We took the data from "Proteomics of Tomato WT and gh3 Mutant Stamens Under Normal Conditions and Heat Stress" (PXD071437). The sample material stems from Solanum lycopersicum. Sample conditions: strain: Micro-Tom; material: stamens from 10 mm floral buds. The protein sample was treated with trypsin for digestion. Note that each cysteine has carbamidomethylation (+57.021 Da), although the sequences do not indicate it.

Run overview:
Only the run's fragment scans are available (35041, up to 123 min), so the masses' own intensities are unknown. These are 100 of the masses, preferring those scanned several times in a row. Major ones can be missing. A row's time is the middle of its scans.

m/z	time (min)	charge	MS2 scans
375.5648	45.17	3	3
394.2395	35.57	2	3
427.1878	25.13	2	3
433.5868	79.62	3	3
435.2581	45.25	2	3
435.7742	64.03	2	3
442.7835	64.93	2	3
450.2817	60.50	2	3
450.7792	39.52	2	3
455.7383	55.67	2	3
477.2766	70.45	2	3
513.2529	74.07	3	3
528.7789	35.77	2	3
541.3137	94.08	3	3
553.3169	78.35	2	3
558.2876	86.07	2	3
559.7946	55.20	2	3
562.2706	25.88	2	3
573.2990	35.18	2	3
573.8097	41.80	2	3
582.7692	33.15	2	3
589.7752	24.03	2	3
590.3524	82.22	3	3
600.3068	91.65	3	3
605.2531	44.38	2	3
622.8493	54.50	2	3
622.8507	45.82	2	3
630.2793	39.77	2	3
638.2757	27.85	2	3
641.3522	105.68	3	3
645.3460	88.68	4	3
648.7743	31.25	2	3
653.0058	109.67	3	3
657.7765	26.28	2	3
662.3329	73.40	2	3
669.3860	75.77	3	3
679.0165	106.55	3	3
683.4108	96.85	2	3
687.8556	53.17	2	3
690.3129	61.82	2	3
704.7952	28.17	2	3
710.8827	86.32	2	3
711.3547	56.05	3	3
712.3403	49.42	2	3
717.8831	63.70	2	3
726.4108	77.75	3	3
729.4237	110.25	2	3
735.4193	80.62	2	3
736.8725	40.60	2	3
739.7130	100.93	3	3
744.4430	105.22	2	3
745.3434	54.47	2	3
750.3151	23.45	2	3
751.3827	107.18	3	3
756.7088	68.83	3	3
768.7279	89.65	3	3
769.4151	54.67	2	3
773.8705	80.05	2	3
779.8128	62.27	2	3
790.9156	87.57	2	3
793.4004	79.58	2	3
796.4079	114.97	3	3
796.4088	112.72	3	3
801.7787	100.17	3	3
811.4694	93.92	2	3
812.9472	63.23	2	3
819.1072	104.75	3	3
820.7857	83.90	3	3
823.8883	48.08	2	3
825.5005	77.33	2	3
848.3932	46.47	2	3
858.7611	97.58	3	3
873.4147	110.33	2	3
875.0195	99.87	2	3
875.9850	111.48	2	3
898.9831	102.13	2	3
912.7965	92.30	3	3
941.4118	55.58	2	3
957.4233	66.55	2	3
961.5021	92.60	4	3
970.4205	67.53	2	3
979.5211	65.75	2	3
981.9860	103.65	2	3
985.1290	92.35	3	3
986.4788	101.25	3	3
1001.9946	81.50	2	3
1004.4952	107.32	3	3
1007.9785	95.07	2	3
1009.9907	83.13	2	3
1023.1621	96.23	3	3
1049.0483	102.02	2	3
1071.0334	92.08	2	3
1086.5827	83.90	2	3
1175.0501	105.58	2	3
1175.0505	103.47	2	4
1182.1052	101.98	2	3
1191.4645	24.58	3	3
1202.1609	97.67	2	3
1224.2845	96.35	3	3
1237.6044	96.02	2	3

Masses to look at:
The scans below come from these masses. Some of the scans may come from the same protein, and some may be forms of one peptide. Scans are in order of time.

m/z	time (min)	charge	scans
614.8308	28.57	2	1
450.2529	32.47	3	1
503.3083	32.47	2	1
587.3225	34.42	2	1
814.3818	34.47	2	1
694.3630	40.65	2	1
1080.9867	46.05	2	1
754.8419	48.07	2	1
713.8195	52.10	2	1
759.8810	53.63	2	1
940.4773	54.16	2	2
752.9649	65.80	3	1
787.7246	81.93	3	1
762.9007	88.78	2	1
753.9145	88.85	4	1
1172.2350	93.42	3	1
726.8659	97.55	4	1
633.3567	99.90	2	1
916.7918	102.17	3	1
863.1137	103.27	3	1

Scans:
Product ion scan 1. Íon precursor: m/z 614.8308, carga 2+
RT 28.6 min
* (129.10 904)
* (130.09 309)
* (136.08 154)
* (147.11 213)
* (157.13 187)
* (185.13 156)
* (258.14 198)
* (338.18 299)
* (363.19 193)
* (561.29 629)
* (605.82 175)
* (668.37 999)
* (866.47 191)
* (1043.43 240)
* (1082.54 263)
Fragment annotation: 147.11 (y1) | 363.19 (y3) | 561.29 (y5) | 668.37 (b6) | 866.47 (b8) | 1082.54 (b10) | 129.10 (y1-H2O) | 130.09 (y1-NH3) | 258.14 (y2-H2O) | 605.82 (precursor-H2O(2+))
Best candidate: RVPSVEPTSEK
Confidence: 85%
Runners-up: another sequence or form [15%]

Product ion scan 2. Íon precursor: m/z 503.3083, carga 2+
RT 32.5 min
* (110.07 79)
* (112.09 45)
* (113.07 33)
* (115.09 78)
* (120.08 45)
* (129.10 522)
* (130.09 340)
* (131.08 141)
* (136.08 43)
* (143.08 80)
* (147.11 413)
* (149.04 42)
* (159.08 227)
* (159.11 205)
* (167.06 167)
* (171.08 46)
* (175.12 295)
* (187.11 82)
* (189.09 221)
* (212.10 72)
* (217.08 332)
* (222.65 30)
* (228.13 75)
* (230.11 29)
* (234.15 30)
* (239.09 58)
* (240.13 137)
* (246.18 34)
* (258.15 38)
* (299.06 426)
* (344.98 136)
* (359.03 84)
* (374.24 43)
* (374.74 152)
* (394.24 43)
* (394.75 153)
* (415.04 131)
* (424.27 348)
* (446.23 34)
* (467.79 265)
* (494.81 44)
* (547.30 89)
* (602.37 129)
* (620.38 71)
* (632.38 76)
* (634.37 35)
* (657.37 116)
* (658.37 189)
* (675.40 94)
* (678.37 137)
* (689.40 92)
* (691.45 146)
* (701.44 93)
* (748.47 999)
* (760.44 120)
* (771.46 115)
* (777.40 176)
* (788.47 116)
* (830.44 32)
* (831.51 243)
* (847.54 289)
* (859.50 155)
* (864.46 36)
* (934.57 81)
Fragment annotation: 147.11 (y1) | 246.18 (y2) | 620.38 (y5) | 748.47 (y6) | 374.74 (y6(2+)) | 258.15 (b3) | 760.44 (b7) | 859.50 (b8) | 129.10 (y1-H2O) | 130.09 (y1-NH3) | 240.13 (b3-H2O) | 831.51 (a8) | 120.08 (immonium F)
Best candidate: LGSKQVFVK
Confidence: 30%
Runners-up: another sequence or form [70%]

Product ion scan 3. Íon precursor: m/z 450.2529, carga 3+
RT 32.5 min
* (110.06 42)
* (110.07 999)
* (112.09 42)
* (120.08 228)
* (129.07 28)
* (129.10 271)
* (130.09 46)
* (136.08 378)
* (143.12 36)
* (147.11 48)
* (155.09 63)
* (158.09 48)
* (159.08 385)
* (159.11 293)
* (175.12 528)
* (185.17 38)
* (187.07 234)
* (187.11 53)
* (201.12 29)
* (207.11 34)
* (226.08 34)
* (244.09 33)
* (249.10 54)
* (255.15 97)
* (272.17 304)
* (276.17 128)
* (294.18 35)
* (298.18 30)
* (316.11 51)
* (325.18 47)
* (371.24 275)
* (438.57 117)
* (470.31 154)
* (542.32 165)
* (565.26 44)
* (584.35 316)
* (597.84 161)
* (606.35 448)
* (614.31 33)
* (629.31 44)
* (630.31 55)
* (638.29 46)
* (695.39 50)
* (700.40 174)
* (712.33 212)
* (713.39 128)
Fragment annotation: 175.12 (y1) | 700.40 (y6) | 542.32 (y9(2+)) | 606.35 (y10(2+)) | 325.18 (b5(2+)) | 158.09 (y1-NH3) | 597.84 (y10-NH3(2+)) | 249.10 (b2-NH3) | 298.18 (int. PSL) | 110.07 (immonium H) | 112.09 (immonium R-NH3)
Best candidate: HQNIRPSLVER
Confidence: 65%
Runners-up: another sequence or form [35%]

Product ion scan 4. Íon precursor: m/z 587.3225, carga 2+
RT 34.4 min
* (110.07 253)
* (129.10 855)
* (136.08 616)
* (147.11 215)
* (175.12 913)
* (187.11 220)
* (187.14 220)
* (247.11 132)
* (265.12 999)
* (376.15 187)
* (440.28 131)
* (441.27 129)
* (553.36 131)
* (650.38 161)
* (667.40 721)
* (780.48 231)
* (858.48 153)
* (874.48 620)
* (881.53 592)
Fragment annotation: 175.12 (y1) | 440.28 (y3) | 553.36 (y4) | 667.40 (y5) | 780.48 (y6) | 881.53 (y7) | 441.27 (y7(2+)) | 650.38 (y5-NH3) | 376.15 (b3-H2O) | 265.12 (a2) | 110.07 (immonium H) | 136.08 (immonium Y)
Best candidate: EYTINLHKR
Confidence: 99%

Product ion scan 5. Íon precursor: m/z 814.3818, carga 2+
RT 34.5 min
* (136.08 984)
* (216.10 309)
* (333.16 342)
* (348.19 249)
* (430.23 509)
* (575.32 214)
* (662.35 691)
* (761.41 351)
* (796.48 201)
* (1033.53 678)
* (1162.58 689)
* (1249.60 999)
Fragment annotation: 348.19 (y3) | 575.32 (y5) | 662.35 (y6) | 761.41 (y7) | 1033.53 (y10) | 1162.58 (y11) | 1249.60 (y12) | 216.10 (b3) | 136.08 (immonium Y)
Best candidate: GGTYSEGSQVSNLNSK
Confidence: 99%

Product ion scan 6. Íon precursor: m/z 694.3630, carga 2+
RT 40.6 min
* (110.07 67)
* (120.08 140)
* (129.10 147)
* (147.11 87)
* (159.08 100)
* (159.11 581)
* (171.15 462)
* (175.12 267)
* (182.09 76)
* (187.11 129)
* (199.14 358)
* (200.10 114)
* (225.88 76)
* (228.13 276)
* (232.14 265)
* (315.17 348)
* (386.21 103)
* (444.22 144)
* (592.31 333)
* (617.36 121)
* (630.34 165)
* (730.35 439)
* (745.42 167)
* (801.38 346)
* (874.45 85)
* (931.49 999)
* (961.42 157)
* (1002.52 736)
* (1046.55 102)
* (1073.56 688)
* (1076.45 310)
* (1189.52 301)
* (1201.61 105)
Fragment annotation: 175.12 (y1) | 617.36 (y5) | 745.42 (y6) | 931.49 (y8) | 1002.52 (y9) | 1073.56 (y10) | 1201.61 (y11) | 187.11 (b2) | 315.17 (b3) | 386.21 (b4) | 592.31 (y11-H2O(2+)) | 159.11 (a2) | 200.10 (int. QA) | 228.13 (int. VQ)
Best candidate: SVQAAGEQETLVR
Confidence: 99%

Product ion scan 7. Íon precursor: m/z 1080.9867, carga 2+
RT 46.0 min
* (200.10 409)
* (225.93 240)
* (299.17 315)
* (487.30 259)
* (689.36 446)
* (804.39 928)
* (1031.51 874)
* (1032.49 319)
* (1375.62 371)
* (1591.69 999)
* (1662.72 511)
Fragment annotation: 487.30 (y4) | 689.36 (y6) | 804.39 (y7) | 1031.51 (y10) | 1591.69 (y15) | 1662.72 (y16) | 299.17 (b3) | 200.10 (int. AQ)
Best candidate: VAQAEATDNDDGGIDSDLQAR
Confidence: 90%

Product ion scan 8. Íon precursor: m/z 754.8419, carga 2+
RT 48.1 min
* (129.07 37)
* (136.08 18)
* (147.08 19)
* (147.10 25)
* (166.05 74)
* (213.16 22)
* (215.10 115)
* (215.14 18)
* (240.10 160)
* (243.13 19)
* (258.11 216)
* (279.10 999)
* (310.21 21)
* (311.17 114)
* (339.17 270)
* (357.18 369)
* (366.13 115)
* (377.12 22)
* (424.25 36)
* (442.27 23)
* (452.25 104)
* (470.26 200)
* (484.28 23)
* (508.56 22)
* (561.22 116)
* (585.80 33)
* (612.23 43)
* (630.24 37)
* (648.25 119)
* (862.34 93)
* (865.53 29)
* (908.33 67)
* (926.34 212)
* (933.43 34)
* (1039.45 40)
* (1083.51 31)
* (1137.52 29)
Fragment annotation: no assignments
Best candidate: unknown

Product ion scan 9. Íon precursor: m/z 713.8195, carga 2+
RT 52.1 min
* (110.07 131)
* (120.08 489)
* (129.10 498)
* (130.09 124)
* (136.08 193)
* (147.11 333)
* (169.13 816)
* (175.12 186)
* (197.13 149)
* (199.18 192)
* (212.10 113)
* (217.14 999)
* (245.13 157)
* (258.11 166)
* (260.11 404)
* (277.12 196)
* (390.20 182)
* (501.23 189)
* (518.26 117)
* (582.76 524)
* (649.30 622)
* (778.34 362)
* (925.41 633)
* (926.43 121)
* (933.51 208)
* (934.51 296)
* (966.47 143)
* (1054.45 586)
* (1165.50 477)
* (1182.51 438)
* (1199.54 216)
Fragment annotation: 147.11 (y1) | 390.20 (y3) | 518.26 (y4) | 925.41 (y7) | 1054.45 (y8) | 1182.51 (y9) | 245.13 (b2) | 649.30 (b5) | 778.34 (b6) | 129.10 (y1-H2O) | 130.09 (y1-NH3) | 501.23 (y4-NH3) | 582.76 (y9-H2O(2+)) | 217.14 (a2) | 258.11 (int. QE) | 260.11 (int. MQ) | 277.12 (int. EF) | 120.08 (immonium F)
Best candidate: IMQEFEMQNEK
Confidence: 99%

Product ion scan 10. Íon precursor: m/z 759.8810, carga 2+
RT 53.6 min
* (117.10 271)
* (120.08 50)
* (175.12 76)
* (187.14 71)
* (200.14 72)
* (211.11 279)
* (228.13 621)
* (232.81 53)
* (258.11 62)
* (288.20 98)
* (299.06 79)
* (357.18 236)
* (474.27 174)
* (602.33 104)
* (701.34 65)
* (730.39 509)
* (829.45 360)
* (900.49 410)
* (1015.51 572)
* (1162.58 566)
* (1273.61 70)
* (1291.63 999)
Fragment annotation: 175.12 (y1) | 288.20 (y2) | 474.27 (y4) | 602.33 (y5) | 730.39 (y6) | 829.45 (y7) | 900.49 (y8) | 1015.51 (y9) | 1162.58 (y10) | 1291.63 (y11) | 228.13 (b2) | 357.18 (b3) | 1273.61 (y11-H2O) | 701.34 (y12-H2O(2+)) | 211.11 (b2-NH3) | 200.14 (a2) | 258.11 (int. QE) | 120.08 (immonium F)
Best candidate: VQEFDAVQQGELR
Confidence: 99%

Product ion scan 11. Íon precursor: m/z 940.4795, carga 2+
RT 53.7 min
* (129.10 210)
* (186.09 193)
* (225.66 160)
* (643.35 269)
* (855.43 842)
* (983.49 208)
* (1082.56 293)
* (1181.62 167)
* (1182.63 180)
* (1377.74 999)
Fragment annotation: 643.35 (y6) | 855.43 (y8) | 983.49 (y9) | 1082.56 (y10) | 1181.62 (y11) | 1377.74 (y13) | 186.09 (b2)
Best candidate: GQESTPVVVQPDGSNLPR
Confidence: 90%

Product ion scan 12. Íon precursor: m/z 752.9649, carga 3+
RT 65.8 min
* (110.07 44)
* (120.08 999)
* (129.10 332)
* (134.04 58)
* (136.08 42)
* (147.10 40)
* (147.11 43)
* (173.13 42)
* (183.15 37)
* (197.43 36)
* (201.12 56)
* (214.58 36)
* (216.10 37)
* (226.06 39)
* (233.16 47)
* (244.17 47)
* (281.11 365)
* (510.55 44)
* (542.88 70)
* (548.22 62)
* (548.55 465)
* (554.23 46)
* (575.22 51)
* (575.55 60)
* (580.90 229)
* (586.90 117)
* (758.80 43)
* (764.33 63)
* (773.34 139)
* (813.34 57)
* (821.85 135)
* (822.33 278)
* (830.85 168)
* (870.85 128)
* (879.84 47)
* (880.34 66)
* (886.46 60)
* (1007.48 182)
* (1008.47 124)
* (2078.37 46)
Fragment annotation: no assignments
Best candidate: no confident match

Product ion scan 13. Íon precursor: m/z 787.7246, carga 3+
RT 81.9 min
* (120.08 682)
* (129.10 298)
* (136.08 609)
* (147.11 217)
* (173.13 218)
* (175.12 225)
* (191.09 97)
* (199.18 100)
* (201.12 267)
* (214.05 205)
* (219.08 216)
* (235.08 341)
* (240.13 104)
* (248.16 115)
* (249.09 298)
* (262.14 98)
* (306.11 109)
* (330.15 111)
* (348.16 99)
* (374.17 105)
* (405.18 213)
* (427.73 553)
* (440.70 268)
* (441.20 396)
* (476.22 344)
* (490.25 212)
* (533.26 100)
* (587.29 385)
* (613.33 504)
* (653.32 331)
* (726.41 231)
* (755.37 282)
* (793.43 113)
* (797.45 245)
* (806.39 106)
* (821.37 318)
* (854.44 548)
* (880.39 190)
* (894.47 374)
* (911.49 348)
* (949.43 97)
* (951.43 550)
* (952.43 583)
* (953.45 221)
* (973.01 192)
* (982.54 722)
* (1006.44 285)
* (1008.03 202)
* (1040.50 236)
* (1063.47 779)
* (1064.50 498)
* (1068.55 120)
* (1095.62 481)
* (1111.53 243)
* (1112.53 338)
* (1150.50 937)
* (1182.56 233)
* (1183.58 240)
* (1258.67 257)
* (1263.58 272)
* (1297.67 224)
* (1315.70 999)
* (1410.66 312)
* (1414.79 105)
Fragment annotation: no assignments
Best candidate: no reliable match
A peptide near this m/z would explain some peaks: TM[+15.9949]PAAVPAVVFLSGGQSEEEATR, 3+, precursor 788.39. Ions: 175.12 (y1) | 249.09 (b2) | 587.29 (b6) | 755.37 (b8) | 821.37 (y7) | 854.44 (b9) | 949.43 (y8) | 1006.44 (y9) | 1063.47 (y10) | 1150.50 (y11) | 1263.58 (y12) | 1410.66 (y13)

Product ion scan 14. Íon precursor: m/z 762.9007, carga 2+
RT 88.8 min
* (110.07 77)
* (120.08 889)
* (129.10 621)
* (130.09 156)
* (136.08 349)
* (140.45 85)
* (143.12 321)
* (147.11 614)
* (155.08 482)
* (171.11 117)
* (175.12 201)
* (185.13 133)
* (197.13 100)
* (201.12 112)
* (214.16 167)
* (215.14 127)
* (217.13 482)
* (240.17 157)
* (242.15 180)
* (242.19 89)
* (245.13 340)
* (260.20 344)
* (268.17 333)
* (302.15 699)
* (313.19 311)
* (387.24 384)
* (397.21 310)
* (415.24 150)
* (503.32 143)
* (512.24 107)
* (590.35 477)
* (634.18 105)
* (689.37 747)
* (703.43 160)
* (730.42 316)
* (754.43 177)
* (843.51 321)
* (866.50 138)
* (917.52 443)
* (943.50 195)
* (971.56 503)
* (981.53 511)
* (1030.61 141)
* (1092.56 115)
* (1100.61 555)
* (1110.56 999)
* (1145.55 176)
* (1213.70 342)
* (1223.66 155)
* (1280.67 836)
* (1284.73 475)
Fragment annotation: 147.11 (y1) | 260.20 (y2) | 503.32 (y5) | 590.35 (y6) | 703.43 (y7) | 866.50 (y8) | 981.53 (y9) | 1110.56 (y10) | 1223.66 (y11) | 1280.67 (y12) | 689.37 (y13(2+)) | 245.13 (b2) | 302.15 (b3) | 415.24 (b4) | 129.10 (y1-H2O) | 130.09 (y1-NH3) | 242.19 (y2-H2O) | 1092.56 (y10-H2O) | 217.13 (a2) | 387.24 (a4) | 143.12 (int. GI-CO) | 155.08 (int. PG) | 171.11 (int. GI) | 201.12 (int. IS) | 268.17 (int. PGI) | 397.21 (int. PGIE) | 512.24 (int. PGIED) | 120.08 (immonium F) | 136.08 (immonium Y)
Best candidate: FPGIEDYISSGVLK
Confidence: 99%

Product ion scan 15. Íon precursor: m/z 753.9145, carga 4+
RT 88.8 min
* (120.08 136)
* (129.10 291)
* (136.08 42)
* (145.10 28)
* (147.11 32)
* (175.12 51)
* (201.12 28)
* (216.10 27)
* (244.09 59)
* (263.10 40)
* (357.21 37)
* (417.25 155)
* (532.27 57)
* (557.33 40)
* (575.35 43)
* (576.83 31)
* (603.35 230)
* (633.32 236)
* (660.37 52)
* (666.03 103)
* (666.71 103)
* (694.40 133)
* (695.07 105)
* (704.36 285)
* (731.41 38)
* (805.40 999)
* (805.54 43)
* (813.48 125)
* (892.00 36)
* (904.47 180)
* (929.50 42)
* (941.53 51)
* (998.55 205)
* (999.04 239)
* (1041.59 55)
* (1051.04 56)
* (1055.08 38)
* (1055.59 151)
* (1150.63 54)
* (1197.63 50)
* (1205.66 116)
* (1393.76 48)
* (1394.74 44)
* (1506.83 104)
Fragment annotation: no assignments
Best candidate: not identified

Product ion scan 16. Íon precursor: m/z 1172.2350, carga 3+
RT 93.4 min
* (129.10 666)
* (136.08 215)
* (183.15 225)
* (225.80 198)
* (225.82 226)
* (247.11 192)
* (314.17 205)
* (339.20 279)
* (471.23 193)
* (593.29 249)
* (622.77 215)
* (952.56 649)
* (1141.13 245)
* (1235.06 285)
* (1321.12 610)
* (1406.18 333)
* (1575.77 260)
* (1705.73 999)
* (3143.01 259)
Fragment annotation: no assignments
Best candidate: unknown

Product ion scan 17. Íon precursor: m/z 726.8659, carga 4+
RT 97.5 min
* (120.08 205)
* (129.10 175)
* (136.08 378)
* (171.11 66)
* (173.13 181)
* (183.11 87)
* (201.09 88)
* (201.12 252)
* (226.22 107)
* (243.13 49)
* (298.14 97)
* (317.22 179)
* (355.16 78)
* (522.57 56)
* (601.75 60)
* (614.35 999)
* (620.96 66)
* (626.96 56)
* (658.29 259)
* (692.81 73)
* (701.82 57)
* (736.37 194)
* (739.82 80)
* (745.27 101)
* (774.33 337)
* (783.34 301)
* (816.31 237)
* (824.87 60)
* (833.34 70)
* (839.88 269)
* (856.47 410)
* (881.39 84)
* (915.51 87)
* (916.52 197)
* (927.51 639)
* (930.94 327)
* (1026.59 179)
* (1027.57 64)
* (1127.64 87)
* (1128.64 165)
Fragment annotation: 317.22 (y3) | 614.35 (y6) | 856.47 (y8) | 927.51 (y9) | 1026.59 (y10) | 1127.64 (y11) | 745.27 (b6) | 816.31 (b7) | 601.75 (b10(2+)) | 658.29 (b11(2+)) | 739.82 (b12(2+)) | 783.34 (b13(2+)) | 839.88 (b14(2+)) | 626.96 (b16(3+)) | 129.10 (y1-H2O) | 774.33 (b13-H2O(2+)) | 930.94 (b16-H2O(2+)) | 171.11 (int. VA) | 173.13 (int. SL-CO) | 183.11 (int. SL-H2O) | 201.09 (int. AE) | 201.12 (int. SL) | 243.13 (int. EL) | 298.14 (int. PAE) | 355.16 (int. PAEG) | 136.08 (immonium Y)
Best candidate: RNDDEDAKEELYSLVTVAEIPAEGLK
Confidence: 99%

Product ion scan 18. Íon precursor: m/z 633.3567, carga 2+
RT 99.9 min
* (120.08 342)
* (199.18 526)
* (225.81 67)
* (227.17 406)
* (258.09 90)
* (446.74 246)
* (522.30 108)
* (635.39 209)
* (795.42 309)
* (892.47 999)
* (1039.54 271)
Fragment annotation: 522.30 (y4) | 635.39 (y5) | 795.42 (y6) | 892.47 (y7) | 446.74 (y7(2+)) | 1039.54 (y8) | 227.17 (b2) | 199.18 (a2) | 258.09 (int. PC) | 120.08 (immonium F)
Best candidate: LLFPCLAYLR
Confidence: 99%

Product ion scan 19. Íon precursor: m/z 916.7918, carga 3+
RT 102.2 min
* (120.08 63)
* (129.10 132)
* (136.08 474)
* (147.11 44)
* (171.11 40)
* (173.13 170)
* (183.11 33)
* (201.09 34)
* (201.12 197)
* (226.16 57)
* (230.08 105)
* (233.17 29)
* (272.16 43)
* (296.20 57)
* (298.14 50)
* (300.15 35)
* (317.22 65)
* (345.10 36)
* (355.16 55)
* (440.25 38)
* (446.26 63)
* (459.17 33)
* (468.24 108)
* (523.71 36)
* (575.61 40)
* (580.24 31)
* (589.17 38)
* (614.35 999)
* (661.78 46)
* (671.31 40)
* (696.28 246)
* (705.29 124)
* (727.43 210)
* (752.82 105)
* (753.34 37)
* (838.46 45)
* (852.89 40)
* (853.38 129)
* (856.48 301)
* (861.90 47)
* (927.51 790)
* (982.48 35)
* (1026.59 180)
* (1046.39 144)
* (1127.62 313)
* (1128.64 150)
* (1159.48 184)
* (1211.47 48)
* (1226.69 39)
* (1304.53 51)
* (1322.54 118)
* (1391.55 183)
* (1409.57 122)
Against scan 17, the neutral mass is about 156.08 Da lighter. The peaks in common include scan 17's y3, y6, y8, y9, y10 and y11. Shifted by that mass, divided by the ion's charge: that scan's b10(2+) to 523.71 (b9(2+) here), b11(2+) to 580.24 (b10(2+) here), b12(2+) to 661.78 (b11(2+) here), b13(2+) to 705.29 (b12(2+) here).
Fragment annotation: 147.11 (y1) | 317.22 (y3) | 446.26 (y4) | 614.35 (y6) | 727.43 (y7) | 856.48 (y8) | 927.51 (y9) | 1026.59 (y10) | 1127.62 (y11) | 1226.69 (y12) | 230.08 (b2) | 345.10 (b3) | 589.17 (b5) | 459.17 (b8(2+)) | 1046.39 (b9) | 523.71 (b9(2+)) | 1159.48 (b10) | 580.24 (b10(2+)) | 1322.54 (b11) | 661.78 (b11(2+)) | 1409.57 (b12) | 705.29 (b12(2+)) | 861.90 (b15(2+)) | 129.10 (y1-H2O) | 838.46 (y8-H2O) | 1304.53 (b11-H2O) | 1391.55 (b12-H2O) | 696.28 (b12-H2O(2+)) | 752.82 (b13-H2O(2+)) | 852.89 (b15-H2O(2+)) | 853.38 (b15-NH3(2+)) | 171.11 (int. VA) | 173.13 (int. SL-CO) | 183.11 (int. SL-H2O) | 201.09 (int. AE) | 201.12 (int. SL) | 272.16 (int. TVA) | 298.14 (int. PAE) | 300.15 (int. VAE) | 355.16 (int. PAEG) | 468.24 (int. PAEGL) | 136.08 (immonium Y)
Best candidate: NDDEDAKEELYSLVTVAEIPAEGLK
Confidence: 90%

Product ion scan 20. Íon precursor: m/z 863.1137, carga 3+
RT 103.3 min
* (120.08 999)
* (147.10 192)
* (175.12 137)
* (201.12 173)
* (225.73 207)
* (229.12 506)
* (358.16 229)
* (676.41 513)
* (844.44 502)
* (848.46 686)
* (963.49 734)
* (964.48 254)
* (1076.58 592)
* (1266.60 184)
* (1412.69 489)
Fragment annotation: 175.12 (y1) | 676.41 (y5) | 848.46 (y7) | 963.49 (y8) | 1076.58 (y9) | 229.12 (b2) | 358.16 (b3) | 1412.69 (b12) | 201.12 (a2) | 120.08 (immonium F)
Best candidate: LDEFVANHPELFVIDGDFIQLR
Confidence: 90%

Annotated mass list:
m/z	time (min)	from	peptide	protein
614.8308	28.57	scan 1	RVPSVEPTSEK	DUF7725 domain-containing protein (A0A3Q7FMM8)
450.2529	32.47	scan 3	HQNIRPSLVER (uncertain)	AP-1 complex subunit gamma (A0A3Q7GBQ6), if the peptide is right
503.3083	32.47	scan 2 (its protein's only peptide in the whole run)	LGSKQVFVK (only a guess)	CHD3-type chromatin-remodeling factor PICKLE (A0A3Q7IH67), if the peptide is right (rests on one peptide)
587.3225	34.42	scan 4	EYTINLHKR	60S ribosomal protein L31 (A0A3Q7JRW8)
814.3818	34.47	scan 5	GGTYSEGSQVSNLNSK	DUF7725 domain-containing protein (A0A3Q7FMM8)
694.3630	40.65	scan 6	SVQAAGEQETLVR	AP-1 complex subunit gamma (A0A3Q7GBQ6)
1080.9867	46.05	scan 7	VAQAEATDNDDGGIDSDLQAR	Charged multivesicular body protein 2a (A0A3Q7J3W0)
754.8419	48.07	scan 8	unlabelled	-
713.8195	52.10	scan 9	IMQEFEMQNEK	Charged multivesicular body protein 2a (A0A3Q7J3W0)
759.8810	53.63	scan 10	VQEFDAVQQGELR	DUF7725 domain-containing protein (A0A3Q7FMM8)
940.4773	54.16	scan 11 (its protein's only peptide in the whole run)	GQESTPVVVQPDGSNLPR	Vacuolar protein sorting-associated protein 62 (A0A3Q7EIY1) (rests on one peptide)
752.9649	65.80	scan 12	unlabelled	-
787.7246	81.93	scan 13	unlabelled	-
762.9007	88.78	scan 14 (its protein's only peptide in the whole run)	FPGIEDYISSGVLK	AB hydrolase-1 domain-containing protein (A0A3Q7F611) (rests on one peptide)
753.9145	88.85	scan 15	unlabelled	-
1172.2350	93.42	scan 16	unlabelled	-
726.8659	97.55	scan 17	RNDDEDAKEELYSLVTVAEIPAEGLK	60S ribosomal protein L31 (A0A3Q7JRW8)
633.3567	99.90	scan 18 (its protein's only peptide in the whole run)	LLFPCLAYLR	Non-specific lipid-transfer protein (A0A3Q7HZ96) (rests on one peptide)
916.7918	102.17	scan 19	NDDEDAKEELYSLVTVAEIPAEGLK	60S ribosomal protein L31 (A0A3Q7JRW8)
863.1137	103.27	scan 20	LDEFVANHPELFVIDGDFIQLR	DUF7725 domain-containing protein (A0A3Q7FMM8)

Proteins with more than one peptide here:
- Scans 1, 5, 10 and 20: 4 peptides of DUF7725 domain-containing protein (A0A3Q7FMM8). These scans cover residues 256-268, 307-322, 672-693 and 739-749 of its 872 residues.
- Scans 4, 17 and 19: 3 peptides of 60S ribosomal protein L31 (LOC101265312, A0A3Q7JRW8). These scans cover residues 16-24 and 84-109 of its 120 residues.
- Scans 7 and 9: 2 peptides of Charged multivesicular body protein 2a (LOC101247586, A0A3Q7J3W0). These scans cover residues 125-135 and 196-216 of its 223 residues.